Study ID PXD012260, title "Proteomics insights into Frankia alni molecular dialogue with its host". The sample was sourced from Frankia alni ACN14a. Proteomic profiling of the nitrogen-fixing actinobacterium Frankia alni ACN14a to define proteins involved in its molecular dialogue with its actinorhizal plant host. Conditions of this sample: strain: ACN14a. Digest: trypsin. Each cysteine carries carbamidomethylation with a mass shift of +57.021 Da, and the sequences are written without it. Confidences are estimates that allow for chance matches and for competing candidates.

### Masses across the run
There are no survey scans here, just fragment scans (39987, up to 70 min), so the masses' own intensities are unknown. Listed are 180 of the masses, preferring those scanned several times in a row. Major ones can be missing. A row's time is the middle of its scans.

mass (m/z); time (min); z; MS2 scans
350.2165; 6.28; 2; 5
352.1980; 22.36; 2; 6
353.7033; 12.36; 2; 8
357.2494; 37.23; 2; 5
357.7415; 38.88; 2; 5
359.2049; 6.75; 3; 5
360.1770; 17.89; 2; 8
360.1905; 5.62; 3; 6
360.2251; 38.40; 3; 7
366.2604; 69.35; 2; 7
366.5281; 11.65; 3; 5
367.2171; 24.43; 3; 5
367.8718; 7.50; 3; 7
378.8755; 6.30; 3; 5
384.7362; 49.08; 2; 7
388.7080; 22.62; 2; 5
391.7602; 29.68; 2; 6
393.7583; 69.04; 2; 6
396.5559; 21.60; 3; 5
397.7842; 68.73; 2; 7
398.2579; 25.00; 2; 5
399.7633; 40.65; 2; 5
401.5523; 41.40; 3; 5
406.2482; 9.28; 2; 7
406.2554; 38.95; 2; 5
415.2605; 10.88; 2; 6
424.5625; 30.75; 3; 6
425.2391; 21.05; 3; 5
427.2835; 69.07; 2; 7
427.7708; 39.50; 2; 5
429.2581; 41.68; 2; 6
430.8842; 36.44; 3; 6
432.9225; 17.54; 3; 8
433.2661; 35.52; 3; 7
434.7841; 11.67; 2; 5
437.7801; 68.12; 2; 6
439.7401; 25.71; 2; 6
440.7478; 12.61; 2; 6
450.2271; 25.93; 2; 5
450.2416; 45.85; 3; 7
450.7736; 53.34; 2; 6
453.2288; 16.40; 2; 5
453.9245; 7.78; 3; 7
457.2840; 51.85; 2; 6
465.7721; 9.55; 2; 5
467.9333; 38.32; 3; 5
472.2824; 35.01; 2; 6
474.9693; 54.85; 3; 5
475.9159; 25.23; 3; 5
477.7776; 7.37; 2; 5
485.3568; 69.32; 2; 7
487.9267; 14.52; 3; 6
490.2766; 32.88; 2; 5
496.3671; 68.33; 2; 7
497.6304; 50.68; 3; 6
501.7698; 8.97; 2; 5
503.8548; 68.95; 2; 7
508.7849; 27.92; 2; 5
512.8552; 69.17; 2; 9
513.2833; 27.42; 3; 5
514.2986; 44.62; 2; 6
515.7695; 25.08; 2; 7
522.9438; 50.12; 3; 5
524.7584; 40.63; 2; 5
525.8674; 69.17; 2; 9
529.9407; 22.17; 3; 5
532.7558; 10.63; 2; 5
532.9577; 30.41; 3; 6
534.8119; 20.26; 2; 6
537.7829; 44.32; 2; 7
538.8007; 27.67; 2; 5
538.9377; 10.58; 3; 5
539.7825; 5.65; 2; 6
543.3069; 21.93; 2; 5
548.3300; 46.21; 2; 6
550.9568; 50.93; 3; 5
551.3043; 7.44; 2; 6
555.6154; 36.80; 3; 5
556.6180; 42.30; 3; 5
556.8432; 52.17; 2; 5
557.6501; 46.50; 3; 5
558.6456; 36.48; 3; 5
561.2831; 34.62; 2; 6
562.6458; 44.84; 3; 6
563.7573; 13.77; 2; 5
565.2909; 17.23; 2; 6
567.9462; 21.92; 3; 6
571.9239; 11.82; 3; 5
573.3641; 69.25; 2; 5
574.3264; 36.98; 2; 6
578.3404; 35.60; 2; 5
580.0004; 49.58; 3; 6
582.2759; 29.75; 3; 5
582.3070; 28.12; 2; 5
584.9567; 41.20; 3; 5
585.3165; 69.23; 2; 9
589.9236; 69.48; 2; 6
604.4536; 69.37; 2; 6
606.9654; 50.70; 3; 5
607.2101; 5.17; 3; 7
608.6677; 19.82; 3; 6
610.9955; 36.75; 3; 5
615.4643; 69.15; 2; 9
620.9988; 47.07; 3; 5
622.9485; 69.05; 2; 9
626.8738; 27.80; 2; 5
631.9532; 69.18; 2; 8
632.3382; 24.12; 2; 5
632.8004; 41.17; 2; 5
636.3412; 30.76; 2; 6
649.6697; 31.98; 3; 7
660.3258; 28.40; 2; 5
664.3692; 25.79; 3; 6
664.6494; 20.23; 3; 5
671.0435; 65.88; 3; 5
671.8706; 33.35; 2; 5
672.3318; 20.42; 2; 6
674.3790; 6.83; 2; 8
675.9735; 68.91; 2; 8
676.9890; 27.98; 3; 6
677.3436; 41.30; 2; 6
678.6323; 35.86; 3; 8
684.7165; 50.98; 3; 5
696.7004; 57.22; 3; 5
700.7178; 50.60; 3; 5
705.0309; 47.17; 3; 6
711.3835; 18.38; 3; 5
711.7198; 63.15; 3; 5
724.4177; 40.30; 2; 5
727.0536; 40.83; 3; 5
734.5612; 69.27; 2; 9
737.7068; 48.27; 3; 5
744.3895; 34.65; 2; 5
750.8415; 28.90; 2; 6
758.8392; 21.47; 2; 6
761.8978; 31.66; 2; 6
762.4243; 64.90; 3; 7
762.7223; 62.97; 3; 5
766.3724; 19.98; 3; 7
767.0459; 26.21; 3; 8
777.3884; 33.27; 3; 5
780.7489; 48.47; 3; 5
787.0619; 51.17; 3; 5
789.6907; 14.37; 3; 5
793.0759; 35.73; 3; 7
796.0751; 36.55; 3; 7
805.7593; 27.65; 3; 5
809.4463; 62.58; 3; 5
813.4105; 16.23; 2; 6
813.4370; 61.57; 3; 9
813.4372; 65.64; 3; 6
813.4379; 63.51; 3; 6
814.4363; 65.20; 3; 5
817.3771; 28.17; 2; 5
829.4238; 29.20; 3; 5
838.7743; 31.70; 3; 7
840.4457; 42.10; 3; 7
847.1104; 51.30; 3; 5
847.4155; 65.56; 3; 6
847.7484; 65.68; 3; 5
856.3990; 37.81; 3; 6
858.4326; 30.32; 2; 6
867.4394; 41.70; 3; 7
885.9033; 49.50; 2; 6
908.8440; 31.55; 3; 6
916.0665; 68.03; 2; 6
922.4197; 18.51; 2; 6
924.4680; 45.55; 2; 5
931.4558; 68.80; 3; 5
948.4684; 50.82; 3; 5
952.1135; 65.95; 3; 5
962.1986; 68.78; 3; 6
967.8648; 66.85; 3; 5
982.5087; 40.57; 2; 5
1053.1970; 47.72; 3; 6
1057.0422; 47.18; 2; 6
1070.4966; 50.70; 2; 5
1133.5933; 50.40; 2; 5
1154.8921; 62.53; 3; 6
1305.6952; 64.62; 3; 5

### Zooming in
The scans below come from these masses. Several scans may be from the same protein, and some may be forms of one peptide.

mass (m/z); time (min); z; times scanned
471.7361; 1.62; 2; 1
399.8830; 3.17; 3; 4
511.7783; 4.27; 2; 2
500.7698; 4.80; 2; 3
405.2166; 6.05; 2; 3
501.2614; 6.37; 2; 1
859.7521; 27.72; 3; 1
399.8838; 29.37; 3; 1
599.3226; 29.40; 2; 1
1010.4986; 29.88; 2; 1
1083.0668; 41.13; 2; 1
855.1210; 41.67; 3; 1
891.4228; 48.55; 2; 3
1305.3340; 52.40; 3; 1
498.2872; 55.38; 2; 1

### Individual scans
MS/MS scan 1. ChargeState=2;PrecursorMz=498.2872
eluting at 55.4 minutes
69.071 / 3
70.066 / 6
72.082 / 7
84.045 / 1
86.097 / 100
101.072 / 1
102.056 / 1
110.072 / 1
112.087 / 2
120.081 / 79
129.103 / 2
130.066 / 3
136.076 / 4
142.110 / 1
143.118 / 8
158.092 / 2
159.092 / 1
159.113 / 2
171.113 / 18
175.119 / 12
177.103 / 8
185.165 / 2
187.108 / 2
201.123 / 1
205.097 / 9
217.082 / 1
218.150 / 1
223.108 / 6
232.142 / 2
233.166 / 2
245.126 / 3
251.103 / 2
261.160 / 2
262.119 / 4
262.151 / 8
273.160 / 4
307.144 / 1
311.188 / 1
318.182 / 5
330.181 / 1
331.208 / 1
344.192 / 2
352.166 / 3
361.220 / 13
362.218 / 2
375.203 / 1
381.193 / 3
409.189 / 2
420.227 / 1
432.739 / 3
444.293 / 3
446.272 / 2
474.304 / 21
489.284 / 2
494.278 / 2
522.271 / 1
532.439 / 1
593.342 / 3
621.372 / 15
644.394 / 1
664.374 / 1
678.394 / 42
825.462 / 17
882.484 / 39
Putative IDs: {"IGFGFLVSR": "99%"}
Protein: MutT-family protein (FRAAL2463, Q0RMY4)
Peak assignments:
72.082,imm(V)
86.097,imm(L/I)
112.087,imm(R-17)
120.081,imm(F)
143.118,a2
158.092,y1-17
159.113,internal VS-28
171.113,b2
175.119,y1
177.103,internal GF-28
187.108,internal VS
205.097,internal GF
233.166,internal FL-28
245.126,y2-17
261.160,internal FL
262.119,internal GFG
262.151,y2
311.188,y5(2+)
318.182,b3
344.192,y3-17
352.166,internal FGF
361.220,y3
375.203,b4
409.189,internal GFGF
432.739,y8-18(2+)
474.304,y4
489.284,parent-18(2+)
494.278,a5
522.271,b5
621.372,y5
678.394,y6
825.462,y7
882.484,y8

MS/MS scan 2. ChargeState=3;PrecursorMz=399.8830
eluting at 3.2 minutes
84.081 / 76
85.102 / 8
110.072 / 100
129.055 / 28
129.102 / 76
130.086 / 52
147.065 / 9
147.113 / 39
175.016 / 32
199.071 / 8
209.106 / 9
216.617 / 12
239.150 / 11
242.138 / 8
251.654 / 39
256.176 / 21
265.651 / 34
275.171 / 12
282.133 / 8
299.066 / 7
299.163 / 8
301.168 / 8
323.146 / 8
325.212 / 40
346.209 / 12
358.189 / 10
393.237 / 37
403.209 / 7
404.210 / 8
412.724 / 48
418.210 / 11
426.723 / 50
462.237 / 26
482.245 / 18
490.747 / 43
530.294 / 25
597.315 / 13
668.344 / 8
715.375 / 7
Putative IDs: {"VRHHANHAGAK": "99%"}
Protein: Ribosome hibernation promoting factor (hpf, Q0RR58)
Peak assignments:
84.081,imm(K-17)
110.072,imm(H)
129.102,y1-18
130.086,y1-17
147.113,y1
239.150,b2-17
242.138,y5(2+)
256.176,b2
265.651,b4(2+)
275.171,y3
299.163,y6(2+)
301.168,b5(2+)
323.146,internal HAN
346.209,y4
358.189,b6(2+)
393.237,b3
403.209,y8(2+)
418.210,b7-17(2+)
426.723,b7(2+)
462.237,b8(2+)
482.245,b9-17(2+)
490.747,b9(2+)
530.294,b4
597.315,y6
668.344,y7
715.375,b6

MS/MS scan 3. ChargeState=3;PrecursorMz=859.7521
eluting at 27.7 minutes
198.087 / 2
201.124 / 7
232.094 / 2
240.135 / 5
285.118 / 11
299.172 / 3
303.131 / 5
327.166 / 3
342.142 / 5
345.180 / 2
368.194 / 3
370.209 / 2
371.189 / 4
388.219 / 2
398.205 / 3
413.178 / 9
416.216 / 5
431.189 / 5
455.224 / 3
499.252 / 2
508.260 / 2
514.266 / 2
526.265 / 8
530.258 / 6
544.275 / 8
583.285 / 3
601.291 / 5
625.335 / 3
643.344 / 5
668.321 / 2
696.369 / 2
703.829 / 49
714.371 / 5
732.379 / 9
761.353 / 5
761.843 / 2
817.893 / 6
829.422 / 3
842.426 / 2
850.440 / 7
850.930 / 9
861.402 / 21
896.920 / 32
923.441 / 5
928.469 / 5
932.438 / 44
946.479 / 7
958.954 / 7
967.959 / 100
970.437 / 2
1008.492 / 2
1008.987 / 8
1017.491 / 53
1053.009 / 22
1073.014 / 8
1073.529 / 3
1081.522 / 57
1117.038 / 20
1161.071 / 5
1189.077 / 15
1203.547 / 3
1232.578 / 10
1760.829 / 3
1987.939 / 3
Putative IDs: {"LSGSAGAVAAASLDAHHDVDRSAQDR": "99%"}
Protein: Ribosome hibernation promoting factor (hpf, Q0RR58)
Peak assignments:
201.124,b2
232.094,internal SGS
240.135,b3-18
299.172,internal AGAV
303.131,internal SGSA
327.166,b4-18
345.180,b4
388.219,a5
398.205,b5-18
416.216,b5
455.224,b6-18
526.265,b7-18
544.275,b7
625.335,b8-18
643.344,b8
668.321,y11(2+)
696.369,b9-18
703.829,y12(2+)
714.371,b9
732.379,y6
761.353,y13(2+)
817.893,y14(2+)
861.402,y15(2+)
896.920,y16(2+)
923.441,b20(2+)
928.469,y8-18
932.438,y17(2+)
946.479,y8
958.954,y18-18(2+)
967.959,y18(2+)
1008.492,y19-18(2+)
1008.987,y19-17(2+)
1017.491,y19(2+)
1053.009,y20(2+)
1073.014,y21-17(2+)
1081.522,y21(2+)
1117.038,y22(2+)
1189.077,y24(2+)
1232.578,y25(2+)

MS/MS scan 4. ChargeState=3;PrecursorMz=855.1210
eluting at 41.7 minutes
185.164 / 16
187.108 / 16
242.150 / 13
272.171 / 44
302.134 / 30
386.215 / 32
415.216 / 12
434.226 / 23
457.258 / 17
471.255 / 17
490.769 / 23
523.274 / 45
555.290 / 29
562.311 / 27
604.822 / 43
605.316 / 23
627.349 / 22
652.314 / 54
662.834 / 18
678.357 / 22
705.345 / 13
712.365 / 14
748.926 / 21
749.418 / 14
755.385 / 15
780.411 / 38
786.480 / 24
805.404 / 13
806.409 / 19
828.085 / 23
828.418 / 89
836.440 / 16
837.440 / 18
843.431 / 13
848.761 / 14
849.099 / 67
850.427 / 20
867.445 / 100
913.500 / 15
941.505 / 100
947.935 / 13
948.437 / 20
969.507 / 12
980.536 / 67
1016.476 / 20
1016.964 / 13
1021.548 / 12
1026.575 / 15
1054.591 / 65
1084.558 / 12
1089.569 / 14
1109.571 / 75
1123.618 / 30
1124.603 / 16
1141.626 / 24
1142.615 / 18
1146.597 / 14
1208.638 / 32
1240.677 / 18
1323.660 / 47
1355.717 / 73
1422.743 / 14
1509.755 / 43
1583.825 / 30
Putative IDs: {"LERLDSNIISVDVELSKEHNPR": "99%"}
Protein: Ribosome hibernation promoting factor (hpf, Q0RR58)
Peak assignments:
187.108,internal SV
272.171,y2
302.134,internal SVD
386.215,y3
415.216,internal ISVD
434.226,y7(2+)
471.255,b8(2+)
490.769,y8(2+)
523.274,y4
555.290,y9(2+)
562.311,b10-18(2+)
604.822,y10(2+)
627.349,b5
652.314,y5
678.357,b12(2+)
755.385,y13(2+)
780.411,y6
828.418,b7
850.427,y7-17
867.445,y7
941.505,b8
980.536,y8
1054.591,b9
1089.569,b19(2+)
1109.571,y9
1123.618,b10-18
1124.603,b10-17
1141.626,b10
1146.597,b20(2+)
1208.638,y10
1240.677,b11
1323.660,y11
1355.717,b12
1422.743,y12
1509.755,y13
1583.825,b14

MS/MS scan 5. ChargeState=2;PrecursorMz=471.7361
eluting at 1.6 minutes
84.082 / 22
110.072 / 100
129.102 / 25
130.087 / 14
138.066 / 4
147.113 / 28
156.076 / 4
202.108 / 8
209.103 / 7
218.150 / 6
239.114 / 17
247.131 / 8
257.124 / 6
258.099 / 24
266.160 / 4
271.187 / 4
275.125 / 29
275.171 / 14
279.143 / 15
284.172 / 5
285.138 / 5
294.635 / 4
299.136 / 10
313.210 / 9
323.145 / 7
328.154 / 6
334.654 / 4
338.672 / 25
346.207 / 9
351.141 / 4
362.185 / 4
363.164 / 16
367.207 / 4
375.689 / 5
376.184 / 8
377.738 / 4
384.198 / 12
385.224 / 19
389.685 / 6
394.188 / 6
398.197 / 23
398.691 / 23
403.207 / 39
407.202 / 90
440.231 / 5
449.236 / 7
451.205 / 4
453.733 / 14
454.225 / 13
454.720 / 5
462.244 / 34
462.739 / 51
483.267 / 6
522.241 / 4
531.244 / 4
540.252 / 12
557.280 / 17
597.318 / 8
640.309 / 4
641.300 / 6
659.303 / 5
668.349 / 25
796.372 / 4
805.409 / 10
Compared with scan 2, the neutral mass is about 255.17 Da lighter. Recurring here: that scan's y1, y3, y4, y6, y7 and y8(2+). Shifted by that mass, divided by the ion's charge: that scan's b4 to 275.125 (b2 here), b7(2+) to 299.136 (b5(2+) here), b8(2+) to 334.654 (b6(2+) here), b9(2+) to 363.164 (b7(2+) here).
Putative IDs: {"HHANHAGAK": "99%"}
Protein: Ribosome hibernation promoting factor (hpf, Q0RR58)
Peak assignments:
84.082,imm(K-17)
110.072,imm(H)
129.102,y1-18
130.087,y1-17
147.113,y1
209.103,internal HA
218.150,y2
247.131,a2
275.125,b2
275.171,y3
299.136,b5(2+)
323.145,internal HAN
328.154,b3-18
334.654,b6(2+)
346.207,y4
363.164,b7(2+)
403.207,y8(2+)
483.267,y5
597.318,y6
668.349,y7
805.409,y8

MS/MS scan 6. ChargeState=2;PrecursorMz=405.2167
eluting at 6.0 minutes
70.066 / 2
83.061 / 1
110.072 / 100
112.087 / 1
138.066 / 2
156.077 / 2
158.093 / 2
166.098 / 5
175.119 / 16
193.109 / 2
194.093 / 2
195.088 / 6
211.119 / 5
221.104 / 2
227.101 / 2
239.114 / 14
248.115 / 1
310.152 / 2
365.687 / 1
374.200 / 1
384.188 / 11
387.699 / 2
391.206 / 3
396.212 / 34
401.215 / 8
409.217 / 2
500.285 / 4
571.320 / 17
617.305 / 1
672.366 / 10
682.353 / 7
Putative IDs: {"HTAVPER": "99%"}
Protein: Ribosome hibernation promoting factor (hpf, Q0RR58)
Peak assignments:
70.066,imm(P)
110.072,imm(H)
112.087,imm(R-17)
158.093,y1-17
175.119,y1
211.119,a2
221.104,b2-18
227.101,internal PE
239.114,b2
310.152,b3
384.188,y3-17
391.206,b4-18
396.212,parent-18(2+)
401.215,y3
409.217,b4
500.285,y4
571.320,y5
617.305,b6-18
672.366,y6

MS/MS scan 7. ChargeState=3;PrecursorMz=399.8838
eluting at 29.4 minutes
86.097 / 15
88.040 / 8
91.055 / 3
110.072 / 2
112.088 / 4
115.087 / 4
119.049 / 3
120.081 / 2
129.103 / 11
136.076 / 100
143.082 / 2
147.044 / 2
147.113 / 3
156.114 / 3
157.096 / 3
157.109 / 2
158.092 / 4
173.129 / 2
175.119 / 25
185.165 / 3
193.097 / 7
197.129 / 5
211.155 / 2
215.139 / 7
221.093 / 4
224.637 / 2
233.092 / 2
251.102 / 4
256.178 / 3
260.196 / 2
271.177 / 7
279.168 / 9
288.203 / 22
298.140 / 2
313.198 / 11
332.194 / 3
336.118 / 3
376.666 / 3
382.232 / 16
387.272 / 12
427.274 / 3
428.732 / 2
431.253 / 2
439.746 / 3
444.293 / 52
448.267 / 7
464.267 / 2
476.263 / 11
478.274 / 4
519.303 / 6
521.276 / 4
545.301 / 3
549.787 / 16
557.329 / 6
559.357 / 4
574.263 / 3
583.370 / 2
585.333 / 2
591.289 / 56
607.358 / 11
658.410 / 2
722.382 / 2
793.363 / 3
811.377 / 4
Putative IDs: {"RVGYDYGVIR": "99%"}
Protein: Ribosome hibernation promoting factor (hpf, Q0RR58)
Peak assignments:
86.097,imm(L/I)
88.040,imm(D)
112.088,imm(R-17)
120.081,b2-17(2+)
129.103,internal VG-28
136.076,imm(Y)
157.096,internal VG
157.109,y1-18
158.092,y1-17
175.119,y1
193.097,internal GY-28
221.093,internal GY
256.178,b2
271.177,y2-17
288.203,y2
313.198,b3
336.118,internal GYD
387.272,y3
444.293,y4
448.267,a4
476.263,b4
521.276,y9(2+)
574.263,b5-17
591.289,b5
607.358,y5
722.382,y6
793.363,b7-18
811.377,b7

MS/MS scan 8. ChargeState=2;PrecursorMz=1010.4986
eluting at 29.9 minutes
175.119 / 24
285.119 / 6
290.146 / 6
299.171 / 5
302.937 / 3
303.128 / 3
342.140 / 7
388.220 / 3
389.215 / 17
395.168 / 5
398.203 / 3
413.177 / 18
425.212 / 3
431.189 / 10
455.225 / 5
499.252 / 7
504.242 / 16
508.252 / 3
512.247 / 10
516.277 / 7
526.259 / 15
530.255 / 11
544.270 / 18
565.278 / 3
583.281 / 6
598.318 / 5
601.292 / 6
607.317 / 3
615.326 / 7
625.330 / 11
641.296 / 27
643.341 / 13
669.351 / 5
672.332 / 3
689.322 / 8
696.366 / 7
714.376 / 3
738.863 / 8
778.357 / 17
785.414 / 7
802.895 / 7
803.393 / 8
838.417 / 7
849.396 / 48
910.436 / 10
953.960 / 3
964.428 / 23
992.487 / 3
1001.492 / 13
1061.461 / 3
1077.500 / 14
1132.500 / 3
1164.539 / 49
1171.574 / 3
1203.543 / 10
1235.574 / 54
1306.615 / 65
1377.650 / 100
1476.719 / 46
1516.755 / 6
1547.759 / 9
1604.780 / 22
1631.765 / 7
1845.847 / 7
Against scan 3, this peptide measures about 557.25 Da lighter. Recurring here: scan 3's b7, b8 and b9. Shifted by that mass, divided by the ion's charge: scan 3's y18(2+) to 689.322 (y13(2+) here), y19(2+) to 738.863 (y14(2+) here), y21(2+) to 802.895 (y16(2+) here), y22(2+) to 838.417 (y17(2+) here), y24(2+) to 910.436 (y19(2+) here).
Putative IDs: {"LSGSAGAVAAASLDAHHDVDR": "99%"}
Protein: Ribosome hibernation promoting factor (hpf, Q0RR58)
Peak assignments:
175.119,y1
290.146,y2
299.171,internal AGAV
303.128,internal SGSA
389.215,y3
398.203,b5-18
455.225,b6-18
504.242,y4
516.277,a7
526.259,b7-18
544.270,b7
625.330,b8-18
641.296,y5
643.341,b8
689.322,y13(2+)
696.366,b9-18
714.376,b9
738.863,y14(2+)
778.357,y6
785.414,b10
802.895,y16(2+)
803.393,y16(2+)+i
838.417,y17(2+)
849.396,y7
910.436,y19(2+)
953.960,y20(2+)
964.428,y8
1001.492,parent-18(2+)
1077.500,y9
1164.539,y10
1235.574,y11
1306.615,y12
1377.650,y13
1476.719,y14
1516.755,b17
1547.759,y15
1604.780,y16
1631.765,b18

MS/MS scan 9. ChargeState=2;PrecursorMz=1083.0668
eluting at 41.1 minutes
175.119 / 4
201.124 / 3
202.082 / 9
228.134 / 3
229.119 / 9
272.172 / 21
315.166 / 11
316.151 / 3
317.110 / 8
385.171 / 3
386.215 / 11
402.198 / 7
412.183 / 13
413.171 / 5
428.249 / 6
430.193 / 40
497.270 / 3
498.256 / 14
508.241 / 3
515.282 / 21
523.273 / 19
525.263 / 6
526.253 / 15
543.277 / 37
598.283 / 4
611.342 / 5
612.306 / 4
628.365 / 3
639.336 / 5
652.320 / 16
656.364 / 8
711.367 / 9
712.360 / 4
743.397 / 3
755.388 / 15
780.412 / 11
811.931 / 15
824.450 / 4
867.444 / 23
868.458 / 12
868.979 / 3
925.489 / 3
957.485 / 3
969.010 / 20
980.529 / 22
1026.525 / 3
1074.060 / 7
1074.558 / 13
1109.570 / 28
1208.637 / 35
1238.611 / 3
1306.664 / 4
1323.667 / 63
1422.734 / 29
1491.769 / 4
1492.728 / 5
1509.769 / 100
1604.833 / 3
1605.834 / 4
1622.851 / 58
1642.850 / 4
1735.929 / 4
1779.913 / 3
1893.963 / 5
Against scan 4, this peptide measures about 398.22 Da lighter. Recurring here: that scan's y7, y8, y9, y10, y11, y12, y13 and y13(2+). Shifted by that mass: scan 4's b7 to 430.193 (b4 here), b8 to 543.277 (b5 here), b9 to 656.364 (b6 here), b10 to 743.397 (b7 here), b12 to 957.485 (b9 here).
Putative IDs: {"LDSNIISVDVELSKEHNPR": "99%"}
Protein: Ribosome hibernation promoting factor (hpf, Q0RR58)
Peak assignments:
175.119,y1
201.124,a2
202.082,internal SN
228.134,internal NI
229.119,b2
272.172,y2
315.166,internal SNI
316.151,b3
317.110,internal DSN
386.215,y3
402.198,a4
412.183,b4-18
413.171,b4-17
428.249,internal SNII
430.193,b4
515.282,a5
523.273,y4
525.263,b5-18
526.253,b5-17
543.277,b5
628.365,a6
639.336,b6-17
652.320,y5
656.364,b6
743.397,b7
755.388,y13(2+)
780.412,y6
811.931,y14(2+)
824.450,b8-18
867.444,y7
925.489,y16(2+)
957.485,b9
969.010,y17(2+)
980.529,y8
1026.525,y18(2+)
1074.060,parent-18(2+)
1074.558,parent-17(2+)
1109.570,y9
1208.637,y10
1323.667,y11
1422.734,y12
1491.769,y13-18
1492.728,y13-17
1509.769,y13
1604.833,y14-18
1605.834,y14-17
1622.851,y14
1642.850,b15
1735.929,y15
1779.913,b16
1893.963,b17

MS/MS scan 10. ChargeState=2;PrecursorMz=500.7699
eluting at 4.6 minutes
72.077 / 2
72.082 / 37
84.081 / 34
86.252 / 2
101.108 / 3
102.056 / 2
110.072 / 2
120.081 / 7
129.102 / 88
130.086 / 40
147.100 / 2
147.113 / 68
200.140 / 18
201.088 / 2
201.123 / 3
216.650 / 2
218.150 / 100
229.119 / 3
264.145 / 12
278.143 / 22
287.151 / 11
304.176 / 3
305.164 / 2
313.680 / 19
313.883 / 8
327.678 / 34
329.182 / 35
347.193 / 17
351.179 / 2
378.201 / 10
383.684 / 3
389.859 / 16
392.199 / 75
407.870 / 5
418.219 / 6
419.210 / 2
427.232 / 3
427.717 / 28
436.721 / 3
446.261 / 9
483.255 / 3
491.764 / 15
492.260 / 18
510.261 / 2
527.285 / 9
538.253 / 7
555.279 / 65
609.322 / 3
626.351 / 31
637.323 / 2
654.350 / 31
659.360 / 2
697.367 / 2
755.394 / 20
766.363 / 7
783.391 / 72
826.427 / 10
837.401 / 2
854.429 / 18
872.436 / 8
Putative IDs: {"FRNHVEAK": "99%"}
Protein: Ribosome hibernation promoting factor (hpf, Q0RR58)
Peak assignments:
72.082,imm(V)
84.081,imm(K-17)
101.108,imm(K)
102.056,imm(E)
110.072,imm(H)
120.081,imm(F)
129.102,y1-18
130.086,y1-17
147.113,y1
200.140,y2-18
201.088,internal EA
201.123,y2-17
218.150,y2
229.119,internal VE
278.143,b4(2+)
287.151,b2-17
304.176,b2
327.678,b5(2+)
329.182,y3-18
347.193,y3
351.179,internal NHV
383.684,b6-17(2+)
392.199,b6(2+)
418.219,b3
427.232,y7(2+)
427.717,b7(2+)
446.261,y4
491.764,parent-18(2+)
492.260,parent-17(2+)
527.285,a4
538.253,b4-17
555.279,b4
626.351,a5
637.323,b5-17
654.350,b5
697.367,y6
755.394,a6
766.363,b6-17
783.391,b6
826.427,a7
837.401,b7-17
854.429,b7

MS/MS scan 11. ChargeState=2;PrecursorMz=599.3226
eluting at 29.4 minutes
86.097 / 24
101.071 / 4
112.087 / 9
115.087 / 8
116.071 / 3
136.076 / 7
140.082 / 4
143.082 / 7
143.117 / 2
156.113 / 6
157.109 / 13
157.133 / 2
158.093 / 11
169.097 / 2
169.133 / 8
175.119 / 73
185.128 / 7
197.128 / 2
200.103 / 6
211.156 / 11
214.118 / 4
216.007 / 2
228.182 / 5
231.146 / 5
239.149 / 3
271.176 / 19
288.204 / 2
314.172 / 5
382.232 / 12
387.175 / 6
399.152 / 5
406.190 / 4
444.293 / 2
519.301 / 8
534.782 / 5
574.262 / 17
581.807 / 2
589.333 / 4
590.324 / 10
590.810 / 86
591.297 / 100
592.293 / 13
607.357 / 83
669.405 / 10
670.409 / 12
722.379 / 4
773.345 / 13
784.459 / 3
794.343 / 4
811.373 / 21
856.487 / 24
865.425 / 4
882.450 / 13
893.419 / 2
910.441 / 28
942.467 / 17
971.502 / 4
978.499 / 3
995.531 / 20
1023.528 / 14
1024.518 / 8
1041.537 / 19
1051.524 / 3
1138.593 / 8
Same neutral mass as scan 7, in a different charge state and at about the same time. Shared peaks include that scan's b7, y1, y2, y4, y5 and y6.
Putative IDs: {"RVGYDYGVIR": "99%"}
Protein: Ribosome hibernation promoting factor (hpf, Q0RR58)
Peak assignments:
86.097,imm(L/I)
112.087,imm(R-17)
136.076,imm(Y)
157.109,y1-18
158.093,y1-17
175.119,y1
228.182,a2
239.149,b2-17
271.176,y2-17
288.204,y2
406.190,b7(2+)
444.293,y4
574.262,b5-17
590.810,parent-17(2+)
607.357,y5
722.379,y6
794.343,b7-17
811.373,b7
882.450,a8
893.419,b8-17
910.441,b8
942.467,y8
995.531,a9
1023.528,b9
1024.518,y9-17
1041.537,y9

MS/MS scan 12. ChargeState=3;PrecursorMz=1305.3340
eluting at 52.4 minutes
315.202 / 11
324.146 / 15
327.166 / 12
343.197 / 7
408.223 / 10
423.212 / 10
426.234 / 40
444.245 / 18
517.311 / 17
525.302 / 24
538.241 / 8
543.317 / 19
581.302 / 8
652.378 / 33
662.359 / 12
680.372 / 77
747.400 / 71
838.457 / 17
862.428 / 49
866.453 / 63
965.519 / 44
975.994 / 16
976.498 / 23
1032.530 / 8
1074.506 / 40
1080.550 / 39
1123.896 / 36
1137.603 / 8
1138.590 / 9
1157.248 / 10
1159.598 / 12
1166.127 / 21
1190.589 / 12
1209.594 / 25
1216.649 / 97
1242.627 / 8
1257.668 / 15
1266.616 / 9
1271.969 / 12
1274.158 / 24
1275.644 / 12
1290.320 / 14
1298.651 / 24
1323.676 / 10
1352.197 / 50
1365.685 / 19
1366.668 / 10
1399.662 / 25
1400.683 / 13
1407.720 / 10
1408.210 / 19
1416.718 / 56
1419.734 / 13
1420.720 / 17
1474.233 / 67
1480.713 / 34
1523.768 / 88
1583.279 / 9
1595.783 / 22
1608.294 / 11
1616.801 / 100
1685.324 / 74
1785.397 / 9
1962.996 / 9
Putative IDs: none found

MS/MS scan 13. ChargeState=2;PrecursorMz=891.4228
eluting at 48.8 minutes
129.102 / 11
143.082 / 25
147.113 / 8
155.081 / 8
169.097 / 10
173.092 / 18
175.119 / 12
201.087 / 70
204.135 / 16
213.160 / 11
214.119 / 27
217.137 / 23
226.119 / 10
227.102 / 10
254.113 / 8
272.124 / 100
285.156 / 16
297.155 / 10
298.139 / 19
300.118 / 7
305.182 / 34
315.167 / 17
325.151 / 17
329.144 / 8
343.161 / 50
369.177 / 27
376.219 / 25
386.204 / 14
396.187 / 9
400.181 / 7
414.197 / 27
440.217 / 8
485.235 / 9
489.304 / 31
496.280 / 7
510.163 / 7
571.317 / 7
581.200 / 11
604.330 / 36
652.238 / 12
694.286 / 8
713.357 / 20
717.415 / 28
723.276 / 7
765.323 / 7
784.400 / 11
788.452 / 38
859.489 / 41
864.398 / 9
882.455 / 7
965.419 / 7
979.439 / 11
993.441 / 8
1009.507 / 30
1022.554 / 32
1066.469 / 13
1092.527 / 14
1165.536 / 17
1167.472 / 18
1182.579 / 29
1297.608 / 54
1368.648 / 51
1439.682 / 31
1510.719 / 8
Putative IDs: {"AEAAAADCYAALDLATGK": "99%"}
Protein: Ribosome hibernation promoting factor (hpf, Q0RR58)
Peak assignments:
129.102,y1-18
143.082,internal AA
147.113,y1
173.092,a2
201.087,b2
204.135,y2
214.119,internal AAA
254.113,b3-18
272.124,b3
285.156,internal AAAA
305.182,y3
315.167,a4
325.151,b4-18
329.144,internal AAAD
343.161,b4
376.219,y4
386.204,a5
396.187,b5-18
414.197,b5
485.235,b6
489.304,y5
510.163,internal ADCY
604.330,y6
717.415,y7
788.452,y8
859.489,y9
1022.554,y10
1182.579,y11
1297.608,y12
1368.648,y13
1439.682,y14
1510.719,y15

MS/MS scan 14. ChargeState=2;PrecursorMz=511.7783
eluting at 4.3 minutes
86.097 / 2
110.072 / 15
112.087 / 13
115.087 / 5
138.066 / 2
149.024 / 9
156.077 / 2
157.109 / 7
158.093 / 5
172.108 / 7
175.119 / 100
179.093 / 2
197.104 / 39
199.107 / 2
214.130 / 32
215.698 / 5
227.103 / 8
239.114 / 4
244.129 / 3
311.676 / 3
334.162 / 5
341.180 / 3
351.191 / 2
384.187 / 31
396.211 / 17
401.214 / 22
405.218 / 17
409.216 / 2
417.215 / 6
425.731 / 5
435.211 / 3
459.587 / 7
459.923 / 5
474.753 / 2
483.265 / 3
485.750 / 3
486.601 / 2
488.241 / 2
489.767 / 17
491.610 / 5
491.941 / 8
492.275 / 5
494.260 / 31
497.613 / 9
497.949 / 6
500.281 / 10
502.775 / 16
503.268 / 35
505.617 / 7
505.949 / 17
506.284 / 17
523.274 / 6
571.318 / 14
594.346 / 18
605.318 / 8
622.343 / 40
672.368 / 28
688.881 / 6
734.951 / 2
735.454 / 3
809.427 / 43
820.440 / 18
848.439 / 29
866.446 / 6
Relative to scan 6, the neutral mass is about 213.12 Da heavier. The peaks in common include scan 6's y1, y3, y4, y5 and y6. Moved by the same mass: scan 6's b3 to 523.274 (b5 here), b4 to 622.343 (b6 here).
Putative IDs: {"GRHTAVPER": "99%"}
Protein: Ribosome hibernation promoting factor (hpf, Q0RR58)
Peak assignments:
110.072,imm(H)
112.087,imm(R-17)
157.109,y1-18
158.093,y1-17
175.119,y1
197.104,b2-17
199.107,internal PE-28
214.130,b2
227.103,internal PE
239.114,internal HT
311.676,b6(2+)
334.162,b3-17
351.191,b3
384.187,y3-17
396.211,y7-18(2+)
401.214,y3
405.218,y7(2+)
409.216,internal HTAV
435.211,b4-17
474.753,y8-17(2+)
483.265,y8(2+)
500.281,y4
502.775,parent-18(2+)
503.268,parent-17(2+)
523.274,b5
571.318,y5
594.346,a6
605.318,b6-17
622.343,b6
672.368,y6
809.427,y7
820.440,a8
848.439,b8

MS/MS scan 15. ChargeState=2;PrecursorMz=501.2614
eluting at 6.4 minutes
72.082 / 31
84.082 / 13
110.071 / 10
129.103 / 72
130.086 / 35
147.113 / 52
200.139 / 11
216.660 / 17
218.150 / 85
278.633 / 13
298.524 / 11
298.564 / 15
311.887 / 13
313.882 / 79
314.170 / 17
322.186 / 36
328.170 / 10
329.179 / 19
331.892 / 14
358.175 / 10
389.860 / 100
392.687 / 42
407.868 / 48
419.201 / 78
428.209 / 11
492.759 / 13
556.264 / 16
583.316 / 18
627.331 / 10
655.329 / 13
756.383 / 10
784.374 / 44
Relative to scan 10, the neutral mass is about 0.98 Da heavier. Shared peaks include that scan's y1 and y2. Moved by the same mass, divided by the ion's charge: scan 10's b3 to 419.201, b4 to 556.264, b4(2+) to 278.633, b5 to 655.329, b5(2+) to 328.170.
Putative IDs: {"FRN[+0.9840]HVEAK": "99%"}
Protein: Ribosome hibernation promoting factor (hpf, Q0RR58)
Peak assignments:
72.082,imm(V)
84.082,imm(K-17)
110.071,imm(H)
129.103,y1-18
130.086,y1-17
147.113,y1
200.139,y2-18
218.150,y2
278.633,b4(2+)
328.170,b5(2+)
329.179,y3-18
392.687,b6(2+)
419.201,b3
428.209,b7(2+)
556.264,b4
583.316,y5
627.331,a5
655.329,b5
756.383,a6
784.374,b6

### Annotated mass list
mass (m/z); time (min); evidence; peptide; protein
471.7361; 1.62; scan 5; HHANHAGAK; hpf
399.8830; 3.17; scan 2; VRHHANHAGAK; hpf
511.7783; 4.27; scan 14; GRHTAVPER; hpf
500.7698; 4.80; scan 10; FRNHVEAK; hpf
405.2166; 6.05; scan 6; HTAVPER; hpf
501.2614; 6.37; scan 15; FRN[+0.9840]HVEAK; hpf
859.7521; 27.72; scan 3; LSGSAGAVAAASLDAHHDVDRSAQDR; hpf
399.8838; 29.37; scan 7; RVGYDYGVIR; hpf
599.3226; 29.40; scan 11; RVGYDYGVIR; hpf
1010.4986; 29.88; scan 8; LSGSAGAVAAASLDAHHDVDR; hpf
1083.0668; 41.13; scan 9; LDSNIISVDVELSKEHNPR; hpf
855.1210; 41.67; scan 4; LERLDSNIISVDVELSKEHNPR; hpf
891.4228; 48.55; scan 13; AEAAAADCYAALDLATGK; hpf
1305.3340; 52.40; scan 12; not assigned; -
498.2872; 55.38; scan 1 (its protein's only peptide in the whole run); IGFGFLVSR; MutT-family protein (Q0RMY4) (rests on one peptide)

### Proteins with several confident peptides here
- Scans 2, 3, 4, 5, 6, 7, 8, 9, 10, 11, 13, 14 and 15: 11 peptides of Ribosome hibernation promoting factor (hpf, Q0RR58). These scans cover residues 10-26, 30-51, 72-89, 102-112 and 223-258 of its 267 residues.